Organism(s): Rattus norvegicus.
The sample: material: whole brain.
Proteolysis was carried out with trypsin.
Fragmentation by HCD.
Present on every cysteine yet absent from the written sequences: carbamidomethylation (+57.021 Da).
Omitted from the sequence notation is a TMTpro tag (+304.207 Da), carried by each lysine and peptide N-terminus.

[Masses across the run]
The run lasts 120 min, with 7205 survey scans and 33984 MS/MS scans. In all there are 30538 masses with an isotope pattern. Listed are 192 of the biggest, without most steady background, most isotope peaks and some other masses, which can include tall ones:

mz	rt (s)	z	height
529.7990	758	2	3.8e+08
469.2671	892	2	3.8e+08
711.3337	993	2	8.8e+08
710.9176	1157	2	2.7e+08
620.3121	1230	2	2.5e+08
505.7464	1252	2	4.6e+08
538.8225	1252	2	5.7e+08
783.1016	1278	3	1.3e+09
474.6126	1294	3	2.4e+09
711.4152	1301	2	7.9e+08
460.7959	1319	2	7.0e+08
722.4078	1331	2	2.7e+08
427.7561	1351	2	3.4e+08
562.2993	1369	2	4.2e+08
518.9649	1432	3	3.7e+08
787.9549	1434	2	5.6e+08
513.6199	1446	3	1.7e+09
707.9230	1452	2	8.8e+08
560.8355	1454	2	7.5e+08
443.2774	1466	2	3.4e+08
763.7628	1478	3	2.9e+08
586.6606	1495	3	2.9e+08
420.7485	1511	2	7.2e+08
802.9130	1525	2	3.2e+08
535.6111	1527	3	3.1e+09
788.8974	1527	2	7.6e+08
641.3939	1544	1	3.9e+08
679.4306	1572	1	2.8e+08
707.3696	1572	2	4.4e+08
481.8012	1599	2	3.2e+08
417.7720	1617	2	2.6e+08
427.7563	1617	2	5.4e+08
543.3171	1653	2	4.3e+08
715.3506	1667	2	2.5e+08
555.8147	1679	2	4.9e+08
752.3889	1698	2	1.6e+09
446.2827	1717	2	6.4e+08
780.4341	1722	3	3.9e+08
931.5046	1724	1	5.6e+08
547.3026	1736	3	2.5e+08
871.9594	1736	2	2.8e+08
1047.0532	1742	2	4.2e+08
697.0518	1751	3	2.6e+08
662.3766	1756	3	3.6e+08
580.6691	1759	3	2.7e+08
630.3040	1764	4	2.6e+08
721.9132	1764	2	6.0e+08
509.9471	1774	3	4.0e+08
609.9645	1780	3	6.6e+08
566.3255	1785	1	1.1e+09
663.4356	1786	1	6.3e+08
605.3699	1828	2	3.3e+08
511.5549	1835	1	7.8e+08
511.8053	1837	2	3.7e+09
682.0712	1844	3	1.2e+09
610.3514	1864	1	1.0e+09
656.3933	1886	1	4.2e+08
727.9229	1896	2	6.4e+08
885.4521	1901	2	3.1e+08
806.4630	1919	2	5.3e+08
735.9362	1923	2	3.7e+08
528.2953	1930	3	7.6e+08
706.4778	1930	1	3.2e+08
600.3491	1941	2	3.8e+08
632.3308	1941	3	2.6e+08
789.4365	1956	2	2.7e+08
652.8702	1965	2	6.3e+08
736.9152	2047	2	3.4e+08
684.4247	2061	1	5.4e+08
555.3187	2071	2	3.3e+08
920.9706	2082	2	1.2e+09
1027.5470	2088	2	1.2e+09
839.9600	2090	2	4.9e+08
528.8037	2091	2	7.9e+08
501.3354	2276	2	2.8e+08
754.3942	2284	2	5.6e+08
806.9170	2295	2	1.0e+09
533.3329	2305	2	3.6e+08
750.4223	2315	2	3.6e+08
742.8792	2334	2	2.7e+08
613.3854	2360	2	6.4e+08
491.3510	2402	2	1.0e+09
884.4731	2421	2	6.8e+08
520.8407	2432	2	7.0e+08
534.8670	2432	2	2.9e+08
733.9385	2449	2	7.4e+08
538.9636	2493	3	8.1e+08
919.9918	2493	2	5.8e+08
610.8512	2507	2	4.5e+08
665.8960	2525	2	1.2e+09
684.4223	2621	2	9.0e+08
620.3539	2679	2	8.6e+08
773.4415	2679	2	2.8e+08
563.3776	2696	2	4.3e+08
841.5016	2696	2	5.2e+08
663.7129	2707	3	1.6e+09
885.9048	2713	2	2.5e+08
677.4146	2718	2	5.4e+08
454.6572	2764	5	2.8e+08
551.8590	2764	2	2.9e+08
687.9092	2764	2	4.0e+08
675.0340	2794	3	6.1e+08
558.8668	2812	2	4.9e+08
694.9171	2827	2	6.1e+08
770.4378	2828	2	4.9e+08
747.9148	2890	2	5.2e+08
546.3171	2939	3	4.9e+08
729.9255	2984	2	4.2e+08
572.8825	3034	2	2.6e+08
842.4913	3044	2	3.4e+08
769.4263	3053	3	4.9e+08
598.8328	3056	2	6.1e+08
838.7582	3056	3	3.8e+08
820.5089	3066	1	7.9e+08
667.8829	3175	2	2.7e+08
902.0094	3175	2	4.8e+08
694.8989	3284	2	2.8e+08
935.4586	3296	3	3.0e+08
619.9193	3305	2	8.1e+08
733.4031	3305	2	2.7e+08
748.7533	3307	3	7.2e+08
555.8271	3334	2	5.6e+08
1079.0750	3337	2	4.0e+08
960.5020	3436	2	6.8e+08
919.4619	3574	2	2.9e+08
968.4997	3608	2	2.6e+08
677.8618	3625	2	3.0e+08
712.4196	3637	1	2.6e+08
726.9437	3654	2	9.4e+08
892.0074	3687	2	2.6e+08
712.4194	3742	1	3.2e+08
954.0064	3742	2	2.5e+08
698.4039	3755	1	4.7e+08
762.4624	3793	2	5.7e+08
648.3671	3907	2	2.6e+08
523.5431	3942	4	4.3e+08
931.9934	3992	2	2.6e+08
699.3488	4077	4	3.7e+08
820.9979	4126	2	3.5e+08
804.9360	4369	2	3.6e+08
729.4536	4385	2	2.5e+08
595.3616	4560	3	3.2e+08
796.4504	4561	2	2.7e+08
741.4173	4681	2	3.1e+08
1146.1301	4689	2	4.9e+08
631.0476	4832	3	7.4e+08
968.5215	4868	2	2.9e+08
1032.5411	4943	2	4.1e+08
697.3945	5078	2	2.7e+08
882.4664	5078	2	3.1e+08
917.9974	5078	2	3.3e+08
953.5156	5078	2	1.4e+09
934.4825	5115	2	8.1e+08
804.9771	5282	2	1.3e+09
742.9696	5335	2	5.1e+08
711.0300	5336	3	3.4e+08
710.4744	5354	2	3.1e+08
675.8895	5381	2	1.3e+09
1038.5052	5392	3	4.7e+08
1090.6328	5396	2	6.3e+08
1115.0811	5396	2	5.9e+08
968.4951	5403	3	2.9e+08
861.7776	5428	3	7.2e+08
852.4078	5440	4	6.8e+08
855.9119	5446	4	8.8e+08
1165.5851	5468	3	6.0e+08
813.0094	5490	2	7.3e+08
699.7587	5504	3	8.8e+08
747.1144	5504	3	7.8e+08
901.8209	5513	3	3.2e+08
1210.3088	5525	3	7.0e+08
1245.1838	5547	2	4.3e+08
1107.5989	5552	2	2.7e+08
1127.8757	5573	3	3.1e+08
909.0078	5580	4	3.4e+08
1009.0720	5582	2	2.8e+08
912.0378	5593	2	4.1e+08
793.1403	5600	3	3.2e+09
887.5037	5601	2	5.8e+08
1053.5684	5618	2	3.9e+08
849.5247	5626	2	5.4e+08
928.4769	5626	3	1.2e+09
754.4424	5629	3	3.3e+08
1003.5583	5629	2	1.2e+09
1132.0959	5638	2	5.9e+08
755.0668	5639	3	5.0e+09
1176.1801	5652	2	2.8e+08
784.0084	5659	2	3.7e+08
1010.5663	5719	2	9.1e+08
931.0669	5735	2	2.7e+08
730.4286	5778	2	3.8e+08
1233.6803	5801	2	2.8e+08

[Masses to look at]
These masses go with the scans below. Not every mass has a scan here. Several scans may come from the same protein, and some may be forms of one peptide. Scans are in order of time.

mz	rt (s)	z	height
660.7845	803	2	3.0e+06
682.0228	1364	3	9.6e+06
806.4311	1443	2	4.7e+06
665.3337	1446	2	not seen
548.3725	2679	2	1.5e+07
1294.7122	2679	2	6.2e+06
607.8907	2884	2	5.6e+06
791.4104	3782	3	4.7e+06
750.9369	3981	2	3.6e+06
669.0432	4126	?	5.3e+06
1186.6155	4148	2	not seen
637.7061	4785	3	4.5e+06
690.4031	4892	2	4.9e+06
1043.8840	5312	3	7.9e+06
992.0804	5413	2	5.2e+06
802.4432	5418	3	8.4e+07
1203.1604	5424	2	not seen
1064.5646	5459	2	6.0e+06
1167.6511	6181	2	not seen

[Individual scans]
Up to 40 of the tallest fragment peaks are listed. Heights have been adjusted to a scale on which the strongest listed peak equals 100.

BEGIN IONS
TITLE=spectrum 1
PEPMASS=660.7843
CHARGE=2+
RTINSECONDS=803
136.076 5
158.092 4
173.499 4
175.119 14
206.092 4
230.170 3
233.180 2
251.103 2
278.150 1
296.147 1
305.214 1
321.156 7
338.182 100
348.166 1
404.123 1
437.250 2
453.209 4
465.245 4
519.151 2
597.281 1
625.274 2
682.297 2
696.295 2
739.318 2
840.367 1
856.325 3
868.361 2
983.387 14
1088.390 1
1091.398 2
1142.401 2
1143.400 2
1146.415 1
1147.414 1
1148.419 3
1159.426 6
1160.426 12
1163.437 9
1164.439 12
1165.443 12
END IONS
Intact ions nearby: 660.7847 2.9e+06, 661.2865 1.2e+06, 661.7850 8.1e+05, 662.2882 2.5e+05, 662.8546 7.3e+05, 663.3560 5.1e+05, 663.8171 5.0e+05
First choice: CCGGEDYR
Reliability: 99%
Source protein: Tetraspanin (Tspan15, B0BN23)
Fragment matches: 175.119 = y1 | 338.182 = y2 | 453.209 = y3 | 696.295 = y6 | 856.325 = y7 | 465.245 = b1 | 625.274 = b2 | 682.297 = b3 | 739.318 = b4 | 868.361 = b5 | 983.387 = b6 | 158.092 = y1-NH3 | 321.156 = y2-NH3 | 437.250 = a1 | 597.281 = a2 | 840.367 = a5 | 404.123 = int CGGE | 136.076 = imm Y | 305.214 = intact tag

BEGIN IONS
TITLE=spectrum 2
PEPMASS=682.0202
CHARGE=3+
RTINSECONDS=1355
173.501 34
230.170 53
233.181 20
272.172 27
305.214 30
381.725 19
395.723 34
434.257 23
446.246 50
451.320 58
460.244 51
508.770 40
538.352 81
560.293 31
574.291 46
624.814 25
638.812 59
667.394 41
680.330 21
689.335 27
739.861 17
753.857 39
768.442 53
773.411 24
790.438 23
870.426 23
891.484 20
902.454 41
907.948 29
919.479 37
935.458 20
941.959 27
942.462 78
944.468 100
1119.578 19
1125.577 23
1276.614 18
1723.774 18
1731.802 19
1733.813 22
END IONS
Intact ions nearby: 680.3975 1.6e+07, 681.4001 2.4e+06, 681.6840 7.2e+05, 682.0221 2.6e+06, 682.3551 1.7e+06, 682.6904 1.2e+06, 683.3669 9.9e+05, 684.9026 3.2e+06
First choice: ERAEEPMETESK
Reliability: 99%
Source protein: Chromodomain-helicase-DNA-binding protein 4 (Chd4, E9PU01)
Fragment matches: 451.320 = y1 | 538.352 = y2 | 667.394 = y3 | 768.442 = y4 | 1125.577 = y7 | 434.257 = b1 | 790.438 = b4 | 395.723 = b4^2 | 919.479 = b5 | 460.244 = b5^2 | 508.770 = b6^2 | 574.291 = b7^2 | 1276.614 = b8 | 638.812 = b8^2 | 689.335 = b9^2 | 753.857 = b10^2 | 773.411 = b4-NH3 | 902.454 = b5-NH3 | 680.330 = b9-H2O^2 | 891.484 = a5 | 305.214 = intact tag

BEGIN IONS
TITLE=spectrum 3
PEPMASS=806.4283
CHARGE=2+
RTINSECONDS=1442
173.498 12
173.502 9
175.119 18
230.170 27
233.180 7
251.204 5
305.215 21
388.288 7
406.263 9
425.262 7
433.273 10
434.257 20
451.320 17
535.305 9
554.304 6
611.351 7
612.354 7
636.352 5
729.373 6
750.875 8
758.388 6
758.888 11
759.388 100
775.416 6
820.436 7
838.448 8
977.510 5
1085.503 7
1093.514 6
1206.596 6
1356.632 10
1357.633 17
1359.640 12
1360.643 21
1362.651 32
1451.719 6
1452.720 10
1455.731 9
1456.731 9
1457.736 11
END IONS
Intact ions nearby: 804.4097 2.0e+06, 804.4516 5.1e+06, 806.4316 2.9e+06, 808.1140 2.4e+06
First choice: ETTTTYCK
Reliability: 99%
Source protein: Solute carrier family 25 member 3 (Tmpo, A0A8I6AFR4)
Fragment matches: 451.320 = y1 | 611.351 = y2 | 434.257 = b1 | 535.305 = b2 | 636.352 = b3 | 838.448 = b5 | 820.436 = b5-H2O | 406.263 = a1 | 305.215 = intact tag

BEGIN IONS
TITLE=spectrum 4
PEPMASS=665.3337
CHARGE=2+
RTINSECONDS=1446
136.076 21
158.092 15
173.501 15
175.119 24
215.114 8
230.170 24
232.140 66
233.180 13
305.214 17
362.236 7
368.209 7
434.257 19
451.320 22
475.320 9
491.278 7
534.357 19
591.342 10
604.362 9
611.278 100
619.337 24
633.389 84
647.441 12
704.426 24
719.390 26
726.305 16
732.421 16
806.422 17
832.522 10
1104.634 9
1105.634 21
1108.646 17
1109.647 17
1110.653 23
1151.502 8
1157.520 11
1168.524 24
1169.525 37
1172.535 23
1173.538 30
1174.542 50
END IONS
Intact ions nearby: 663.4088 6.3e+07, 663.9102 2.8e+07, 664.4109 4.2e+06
First choice: GLEDSYEGR
Reliability: 99%
Source protein: Putative phospholipase B-like 2 (Plbd2, Q4QQW8)
Fragment matches: 175.119 = y1 | 232.140 = y2 | 611.278 = y5 | 726.305 = y6 | 362.236 = b1 | 475.320 = b2 | 604.362 = b3 | 719.390 = b4 | 806.422 = b5 | 158.092 = y1-NH3 | 215.114 = y2-NH3 | 136.076 = imm Y | 305.214 = intact tag

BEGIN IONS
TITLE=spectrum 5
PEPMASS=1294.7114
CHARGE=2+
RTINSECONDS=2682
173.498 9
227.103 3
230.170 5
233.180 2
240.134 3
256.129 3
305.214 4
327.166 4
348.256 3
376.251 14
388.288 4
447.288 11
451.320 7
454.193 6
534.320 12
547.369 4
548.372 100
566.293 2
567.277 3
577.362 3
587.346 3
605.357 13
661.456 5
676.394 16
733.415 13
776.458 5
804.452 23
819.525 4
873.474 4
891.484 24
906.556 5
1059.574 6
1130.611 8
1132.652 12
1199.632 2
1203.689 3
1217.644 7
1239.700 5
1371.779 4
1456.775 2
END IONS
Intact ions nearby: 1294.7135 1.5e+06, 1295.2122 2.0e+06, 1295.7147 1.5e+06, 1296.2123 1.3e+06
First choice: AASAAGASPAASPAAPESGTIPK
Reliability: 99%
Source protein: Alkyldihydroxyacetonephosphate synthase, peroxisomal (Agps, Q9EQR2)
Fragment matches: 451.320 = y1 | 548.372 = y2 | 661.456 = y3 | 819.525 = y5 | 906.556 = y6 | 1132.652 = y8 | 1203.689 = y9 | 1371.779 = y11 | 376.251 = b1 | 447.288 = b2 | 534.320 = b3 | 605.357 = b4 | 676.394 = b5 | 733.415 = b6 | 804.452 = b7 | 891.484 = b8 | 1059.574 = b10 | 1130.611 = b11 | 1217.644 = b12 | 1456.775 = b15 | 587.346 = b4-H2O | 873.474 = b8-H2O | 1199.632 = b12-H2O | 348.256 = a1 | 577.362 = a4 | 776.458 = a7 | 227.103 = int PE | 240.134 = int PAA | 256.129 = int ASP | 327.166 = int ASPA | 305.214 = intact tag

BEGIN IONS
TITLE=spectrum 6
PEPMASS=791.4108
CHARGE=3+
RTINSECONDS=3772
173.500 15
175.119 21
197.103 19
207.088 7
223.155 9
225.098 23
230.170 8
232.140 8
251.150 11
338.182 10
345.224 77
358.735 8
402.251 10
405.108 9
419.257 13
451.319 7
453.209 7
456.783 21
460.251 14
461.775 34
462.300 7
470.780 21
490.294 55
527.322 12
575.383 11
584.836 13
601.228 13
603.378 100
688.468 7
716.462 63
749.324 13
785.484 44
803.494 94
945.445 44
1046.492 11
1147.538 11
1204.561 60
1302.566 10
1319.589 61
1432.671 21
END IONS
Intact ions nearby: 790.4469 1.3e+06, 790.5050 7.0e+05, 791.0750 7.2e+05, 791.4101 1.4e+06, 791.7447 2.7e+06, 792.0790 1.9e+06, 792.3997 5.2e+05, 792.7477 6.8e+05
First choice: NALISHLDGTTPVCEDIGR
Reliability: 99%
Source protein: Cytochrome b-c1 complex subunit 1, mitochondrial (Uqcrc1, Q68FY0)
Fragment matches: 175.119 = y1 | 232.140 = y2 | 345.224 = y3 | 460.251 = y4 | 749.324 = y6 | 945.445 = y8 | 1046.492 = y9 | 1147.538 = y10 | 1204.561 = y11 | 1319.589 = y12 | 1432.671 = y13 | 419.257 = b1 | 490.294 = b2 | 603.378 = b3 | 716.462 = b4 | 803.494 = b5 | 470.780 = b6^2 | 527.322 = b7^2 | 584.836 = b8^2 | 1302.566 = y12-NH3 | 785.484 = b5-H2O | 461.775 = b6-H2O^2 | 462.300 = a2 | 575.383 = a3 | 688.468 = a4 | 197.103 = int SH-CO | 207.088 = int SH-H2O | 223.155 = int HL-CO | 225.098 = int SH | 251.150 = int HL | 338.182 = int ISH | 405.108 = int CED | 453.209 = int SHLD | 601.228 = int PVCED

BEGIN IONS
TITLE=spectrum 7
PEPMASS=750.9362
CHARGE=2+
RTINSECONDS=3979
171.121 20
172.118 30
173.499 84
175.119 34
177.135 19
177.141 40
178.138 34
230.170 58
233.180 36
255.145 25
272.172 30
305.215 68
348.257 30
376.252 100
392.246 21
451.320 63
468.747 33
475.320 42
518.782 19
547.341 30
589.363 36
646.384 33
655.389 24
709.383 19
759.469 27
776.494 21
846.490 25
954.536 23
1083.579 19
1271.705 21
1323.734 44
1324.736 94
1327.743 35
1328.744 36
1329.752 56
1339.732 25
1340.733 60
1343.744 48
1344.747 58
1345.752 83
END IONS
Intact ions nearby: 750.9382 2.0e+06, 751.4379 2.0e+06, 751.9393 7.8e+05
First choice: LEVAELNGVPR
Reliability: 90%
Source protein: Isoform 2 of Plakophilin-2 (Pkp2, F1M7L9-2)
Fragment matches: 175.119 = y1 | 272.172 = y2 | 655.389 = y6 | 954.536 = y9 | 1083.579 = y10 | 547.341 = b2 | 846.490 = b5 | 255.145 = y2-NH3 | 305.215 = intact tag

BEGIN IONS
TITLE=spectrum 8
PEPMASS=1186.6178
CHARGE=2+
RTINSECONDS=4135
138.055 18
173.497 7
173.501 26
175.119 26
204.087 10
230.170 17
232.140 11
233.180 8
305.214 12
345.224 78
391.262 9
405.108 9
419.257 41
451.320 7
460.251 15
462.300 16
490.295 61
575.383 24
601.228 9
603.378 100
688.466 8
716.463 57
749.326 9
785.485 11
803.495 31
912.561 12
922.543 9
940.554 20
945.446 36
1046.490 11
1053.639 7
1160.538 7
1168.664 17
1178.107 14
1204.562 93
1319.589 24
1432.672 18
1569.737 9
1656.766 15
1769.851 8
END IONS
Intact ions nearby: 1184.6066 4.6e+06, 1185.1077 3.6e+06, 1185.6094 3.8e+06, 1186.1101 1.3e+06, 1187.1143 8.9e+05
The same neutral mass as scan 6, in a different charge state, but 6 min later. The peaks in common include that scan's y3, y4, y6, y8, y9, y11, y12 and y13.
First choice: NALISHLDGTTPVCEDIGR
Reliability: 99%
Source protein: Cytochrome b-c1 complex subunit 1, mitochondrial (Uqcrc1, Q68FY0)
Fragment matches: 175.119 = y1 | 232.140 = y2 | 345.224 = y3 | 460.251 = y4 | 749.326 = y6 | 945.446 = y8 | 1046.490 = y9 | 1204.562 = y11 | 1319.589 = y12 | 1432.672 = y13 | 1569.737 = y14 | 1656.766 = y15 | 1769.851 = y16 | 419.257 = b1 | 490.295 = b2 | 603.378 = b3 | 716.463 = b4 | 803.495 = b5 | 940.554 = b6 | 1053.639 = b7 | 1168.664 = b8 | 785.485 = b5-H2O | 922.543 = b6-H2O | 391.262 = a1 | 462.300 = a2 | 575.383 = a3 | 688.466 = a4 | 912.561 = a6 | 1178.107 = precursor-NH3^2 | 405.108 = int CED | 601.228 = int PVCED | 305.214 = intact tag

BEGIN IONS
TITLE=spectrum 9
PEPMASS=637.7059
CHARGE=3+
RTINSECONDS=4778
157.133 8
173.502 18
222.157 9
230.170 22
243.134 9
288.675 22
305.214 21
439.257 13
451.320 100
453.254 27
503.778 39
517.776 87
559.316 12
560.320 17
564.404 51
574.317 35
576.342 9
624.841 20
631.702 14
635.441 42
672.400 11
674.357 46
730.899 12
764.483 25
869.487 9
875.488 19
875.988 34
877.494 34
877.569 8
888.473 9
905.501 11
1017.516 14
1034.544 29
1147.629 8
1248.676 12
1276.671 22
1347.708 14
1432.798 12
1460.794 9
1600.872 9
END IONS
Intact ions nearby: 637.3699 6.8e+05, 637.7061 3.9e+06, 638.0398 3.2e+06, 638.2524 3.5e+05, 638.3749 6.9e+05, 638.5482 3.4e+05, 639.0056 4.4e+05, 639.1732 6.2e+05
First choice: RDLSEELEALK
Reliability: 99%
Source protein: Myosin-10 (Myh10, Q9JLT0)
Fragment matches: 451.320 = y1 | 564.404 = y2 | 635.441 = y3 | 764.483 = y4 | 877.569 = y5 | 576.342 = b2 | 288.675 = b2^2 | 905.501 = b5 | 453.254 = b5^2 | 1034.544 = b6 | 517.776 = b6^2 | 1147.629 = b7 | 574.317 = b7^2 | 1276.671 = b8 | 1347.708 = b9 | 674.357 = b9^2 | 1460.794 = b10 | 730.899 = b10^2 | 1432.798 = y10-H2O | 559.316 = b2-NH3 | 672.400 = b3-NH3 | 888.473 = b5-NH3 | 1017.516 = b6-NH3 | 1248.676 = a8 | 631.702 = precursor-H2O^3 | 243.134 = int EL | 305.214 = intact tag

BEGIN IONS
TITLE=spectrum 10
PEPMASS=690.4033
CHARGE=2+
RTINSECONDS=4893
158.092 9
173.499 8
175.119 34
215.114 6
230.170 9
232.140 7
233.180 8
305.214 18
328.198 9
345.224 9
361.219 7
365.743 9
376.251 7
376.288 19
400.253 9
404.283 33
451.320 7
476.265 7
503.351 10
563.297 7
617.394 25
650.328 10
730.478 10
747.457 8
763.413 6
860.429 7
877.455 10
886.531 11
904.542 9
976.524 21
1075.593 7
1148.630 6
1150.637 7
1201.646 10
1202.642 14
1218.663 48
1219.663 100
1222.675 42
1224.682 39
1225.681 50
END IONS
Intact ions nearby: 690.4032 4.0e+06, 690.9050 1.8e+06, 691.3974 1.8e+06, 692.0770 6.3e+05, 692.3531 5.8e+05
First choice: VVNISSMLGR
Reliability: 99%
Source protein: D-beta-hydroxybutyrate dehydrogenase, mitochondrial (Bdh1, P29147)
Fragment matches: 175.119 = y1 | 232.140 = y2 | 345.224 = y3 | 476.265 = y4 | 563.297 = y5 | 650.328 = y6 | 763.413 = y7 | 877.455 = y8 | 976.524 = y9 | 404.283 = b1 | 503.351 = b2 | 617.394 = b3 | 730.478 = b4 | 904.542 = b6 | 158.092 = y1-NH3 | 215.114 = y2-NH3 | 328.198 = y3-NH3 | 860.429 = y8-NH3 | 886.531 = b6-H2O | 376.288 = a1 | 305.214 = intact tag

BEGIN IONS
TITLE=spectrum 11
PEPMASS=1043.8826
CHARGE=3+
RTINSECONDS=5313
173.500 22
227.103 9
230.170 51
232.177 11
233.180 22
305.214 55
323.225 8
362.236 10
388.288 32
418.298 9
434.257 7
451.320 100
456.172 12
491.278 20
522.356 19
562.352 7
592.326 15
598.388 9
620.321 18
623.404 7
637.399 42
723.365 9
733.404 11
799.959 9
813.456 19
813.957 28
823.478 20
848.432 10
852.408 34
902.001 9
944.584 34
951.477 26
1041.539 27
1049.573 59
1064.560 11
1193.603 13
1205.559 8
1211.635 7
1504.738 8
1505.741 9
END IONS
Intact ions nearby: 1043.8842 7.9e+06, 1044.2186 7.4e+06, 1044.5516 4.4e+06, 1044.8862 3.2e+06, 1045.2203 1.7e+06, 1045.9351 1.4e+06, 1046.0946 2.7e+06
First choice: GETMEVIEKPENDPEWWK
Reliability: 99%
Source protein: Cytoplasmic protein (Nck2, A6INR5)
Fragment matches: 451.320 = y1 | 637.399 = y2 | 823.478 = y3 | 1049.573 = y5 | 1504.738 = y9 | 362.236 = b1 | 491.278 = b2 | 592.326 = b3 | 723.365 = b4 | 852.408 = b5 | 951.477 = b6 | 1064.560 = b7 | 1193.603 = b8 | 813.456 = b9^2 | 227.103 = int PE | 456.172 = int PEND | 562.352 = int EK | 305.214 = intact tag | 813.957 = b9^2 isotope | 1505.741 = y9 isotope

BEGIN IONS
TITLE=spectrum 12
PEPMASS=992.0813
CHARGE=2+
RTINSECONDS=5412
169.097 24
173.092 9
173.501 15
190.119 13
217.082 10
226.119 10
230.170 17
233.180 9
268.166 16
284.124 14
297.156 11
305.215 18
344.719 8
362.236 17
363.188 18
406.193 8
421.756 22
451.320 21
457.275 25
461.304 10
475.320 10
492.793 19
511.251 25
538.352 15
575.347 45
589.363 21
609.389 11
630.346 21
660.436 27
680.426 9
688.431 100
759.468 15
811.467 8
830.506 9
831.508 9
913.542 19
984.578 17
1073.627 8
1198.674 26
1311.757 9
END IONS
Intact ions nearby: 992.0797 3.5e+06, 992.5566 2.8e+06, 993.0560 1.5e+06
First choice: GLNVAATAAVMAASK
Reliability: 99%
Source protein: Receptor expression-enhancing protein (Reep1, A0A8I6AG42)
Fragment matches: 451.320 = y1 | 538.352 = y2 | 609.389 = y3 | 680.426 = y4 | 811.467 = y5 | 362.236 = b1 | 475.320 = b2 | 589.363 = b3 | 688.431 = b4 | 759.468 = b5 | 830.506 = b6 | 1073.627 = b9 | 913.542 = b7-H2O | 984.578 = b8-H2O | 660.436 = a4 | 305.215 = intact tag | 831.508 = b6 isotope

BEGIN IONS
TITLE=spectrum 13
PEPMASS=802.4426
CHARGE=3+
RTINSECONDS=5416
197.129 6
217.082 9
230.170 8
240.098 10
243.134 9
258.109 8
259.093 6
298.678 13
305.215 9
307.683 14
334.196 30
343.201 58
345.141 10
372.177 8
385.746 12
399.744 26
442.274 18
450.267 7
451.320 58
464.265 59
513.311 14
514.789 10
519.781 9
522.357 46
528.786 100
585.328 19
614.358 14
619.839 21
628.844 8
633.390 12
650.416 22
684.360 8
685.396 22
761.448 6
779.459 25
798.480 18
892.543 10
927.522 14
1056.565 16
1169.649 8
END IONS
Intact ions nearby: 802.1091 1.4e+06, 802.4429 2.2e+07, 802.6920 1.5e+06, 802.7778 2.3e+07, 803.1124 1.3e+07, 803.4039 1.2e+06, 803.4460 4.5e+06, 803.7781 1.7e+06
First choice: HATALEELSEQLEQAK
Reliability: 99%
Source protein: Myosin-10 (Myh10, Q9JLT0)
Fragment matches: 451.320 = y1 | 522.357 = y2 | 650.416 = y3 | 779.459 = y4 | 892.543 = y5 | 442.274 = b1 | 513.311 = b2 | 614.358 = b3 | 307.683 = b3^2 | 685.396 = b4 | 343.201 = b4^2 | 798.480 = b5 | 399.744 = b5^2 | 927.522 = b6 | 464.265 = b6^2 | 1056.565 = b7 | 528.786 = b7^2 | 1169.649 = b8 | 585.328 = b8^2 | 628.844 = b9^2 | 633.390 = y3-NH3 | 761.448 = y4-H2O | 298.678 = b3-H2O^2 | 334.196 = b4-H2O^2 | 519.781 = b7-H2O^2 | 619.839 = b9-H2O^2 | 684.360 = b10-H2O^2 | 217.082 = int SE | 240.098 = int EQ-H2O | 243.134 = int LE | 258.109 = int EQ | 259.093 = int EE | 345.141 = int SEQ | 372.177 = int LEE | 305.215 = intact tag

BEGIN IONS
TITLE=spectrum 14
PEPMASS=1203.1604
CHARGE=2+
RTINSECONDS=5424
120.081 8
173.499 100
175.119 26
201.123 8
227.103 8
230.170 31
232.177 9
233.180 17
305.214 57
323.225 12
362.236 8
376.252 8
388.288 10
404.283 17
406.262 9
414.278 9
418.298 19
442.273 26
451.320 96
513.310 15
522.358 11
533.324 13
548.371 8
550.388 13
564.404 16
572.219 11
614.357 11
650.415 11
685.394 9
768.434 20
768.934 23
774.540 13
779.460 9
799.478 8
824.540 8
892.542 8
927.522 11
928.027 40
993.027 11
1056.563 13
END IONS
Same neutral mass as scan 13, at another charge and at about the same time. Recurring here: scan 13's b4, b6, b7, y1, y2, y3, y4 and y5.
First choice: HATALEELSEQLEQAK
Reliability: 99%
Source protein: Myosin-10 (Myh10, Q9JLT0)
Fragment matches: 451.320 = y1 | 522.358 = y2 | 650.415 = y3 | 779.460 = y4 | 892.542 = y5 | 442.273 = b1 | 513.310 = b2 | 614.357 = b3 | 685.394 = b4 | 927.522 = b6 | 1056.563 = b7 | 414.278 = a1 | 305.214 = intact tag

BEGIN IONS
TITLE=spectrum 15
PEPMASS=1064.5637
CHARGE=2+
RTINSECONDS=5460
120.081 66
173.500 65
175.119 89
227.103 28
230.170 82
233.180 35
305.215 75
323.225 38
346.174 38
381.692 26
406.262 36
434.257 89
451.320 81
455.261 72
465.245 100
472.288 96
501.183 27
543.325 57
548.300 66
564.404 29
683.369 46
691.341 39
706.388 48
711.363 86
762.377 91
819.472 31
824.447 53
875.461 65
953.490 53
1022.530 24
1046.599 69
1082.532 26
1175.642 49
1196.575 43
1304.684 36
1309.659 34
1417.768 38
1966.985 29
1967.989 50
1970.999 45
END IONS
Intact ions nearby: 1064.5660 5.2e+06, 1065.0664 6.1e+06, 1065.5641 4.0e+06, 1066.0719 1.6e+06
First choice: ENYLEENLLYAPSLR
Reliability: 99%
Source protein: ATP-dependent RNA helicase DHX30 (Dhx30, Q5BJS0)
Fragment matches: 175.119 = y1 | 472.288 = y4 | 543.325 = y5 | 706.388 = y6 | 819.472 = y7 | 1046.599 = y9 | 1175.642 = y10 | 1304.684 = y11 | 1417.768 = y12 | 434.257 = b1 | 548.300 = b2 | 711.363 = b3 | 824.447 = b4 | 953.490 = b5 | 1082.532 = b6 | 1196.575 = b7 | 1309.659 = b8 | 455.261 = y4-NH3 | 406.262 = a1 | 683.369 = a3 | 305.215 = intact tag

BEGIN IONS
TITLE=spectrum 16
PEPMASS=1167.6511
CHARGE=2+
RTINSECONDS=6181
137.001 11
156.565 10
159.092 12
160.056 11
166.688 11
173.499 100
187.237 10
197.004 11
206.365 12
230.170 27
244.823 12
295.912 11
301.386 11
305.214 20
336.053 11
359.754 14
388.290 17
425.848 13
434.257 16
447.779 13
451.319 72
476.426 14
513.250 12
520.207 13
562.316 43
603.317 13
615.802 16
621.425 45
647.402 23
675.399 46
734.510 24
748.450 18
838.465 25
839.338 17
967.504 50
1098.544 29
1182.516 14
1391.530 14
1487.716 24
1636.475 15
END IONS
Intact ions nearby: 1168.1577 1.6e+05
First choice: EQLYEMFQNILGIK
Reliability: 99%
Source protein: Calcium-dependent secretion activator 1 (Cadps, Q62717)
Fragment matches: 451.319 = y1 | 621.425 = y3 | 734.510 = y4 | 434.257 = b1 | 562.316 = b2 | 675.399 = b3 | 838.465 = b4 | 967.504 = b5 | 1098.544 = b6 | 1487.716 = b9 | 647.402 = a3 | 305.214 = intact tag

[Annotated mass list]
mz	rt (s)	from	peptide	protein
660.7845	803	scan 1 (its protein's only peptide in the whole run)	CCGGEDYR	Tspan15 (rests on one peptide)
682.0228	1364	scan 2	ERAEEPMETESK	Chd4
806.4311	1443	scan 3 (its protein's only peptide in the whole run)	ETTTTYCK	Tmpo (rests on one peptide)
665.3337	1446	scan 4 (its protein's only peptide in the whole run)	GLEDSYEGR	Plbd2 (rests on one peptide)
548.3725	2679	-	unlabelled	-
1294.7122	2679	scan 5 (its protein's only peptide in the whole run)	AASAAGASPAASPAAPESGTIPK	Agps (rests on one peptide)
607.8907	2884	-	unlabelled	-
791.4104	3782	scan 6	NALISHLDGTTPVCEDIGR	Uqcrc1
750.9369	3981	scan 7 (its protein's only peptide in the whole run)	LEVAELNGVPR	Pkp2 (rests on one peptide)
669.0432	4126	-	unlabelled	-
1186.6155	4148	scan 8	NALISHLDGTTPVCEDIGR	Uqcrc1
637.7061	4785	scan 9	RDLSEELEALK	Myh10
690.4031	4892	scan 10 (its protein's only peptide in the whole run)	VVNISSMLGR	Bdh1 (rests on one peptide)
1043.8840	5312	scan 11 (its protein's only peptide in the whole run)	GETMEVIEKPENDPEWWK	Nck2 (rests on one peptide)
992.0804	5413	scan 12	GLNVAATAAVMAASK	Reep1
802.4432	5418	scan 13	HATALEELSEQLEQAK	Myh10
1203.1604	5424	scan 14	HATALEELSEQLEQAK	Myh10
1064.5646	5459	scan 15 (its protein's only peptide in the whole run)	ENYLEENLLYAPSLR	Dhx30 (rests on one peptide)
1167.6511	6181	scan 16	EQLYEMFQNILGIK	Cadps

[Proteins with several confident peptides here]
- Scans 9, 13 and 14: 2 peptides of Myosin-10 (Myh10, Q9JLT0). These scans cover residues 1142-1152 and 1201-1216 of its 1976 residues.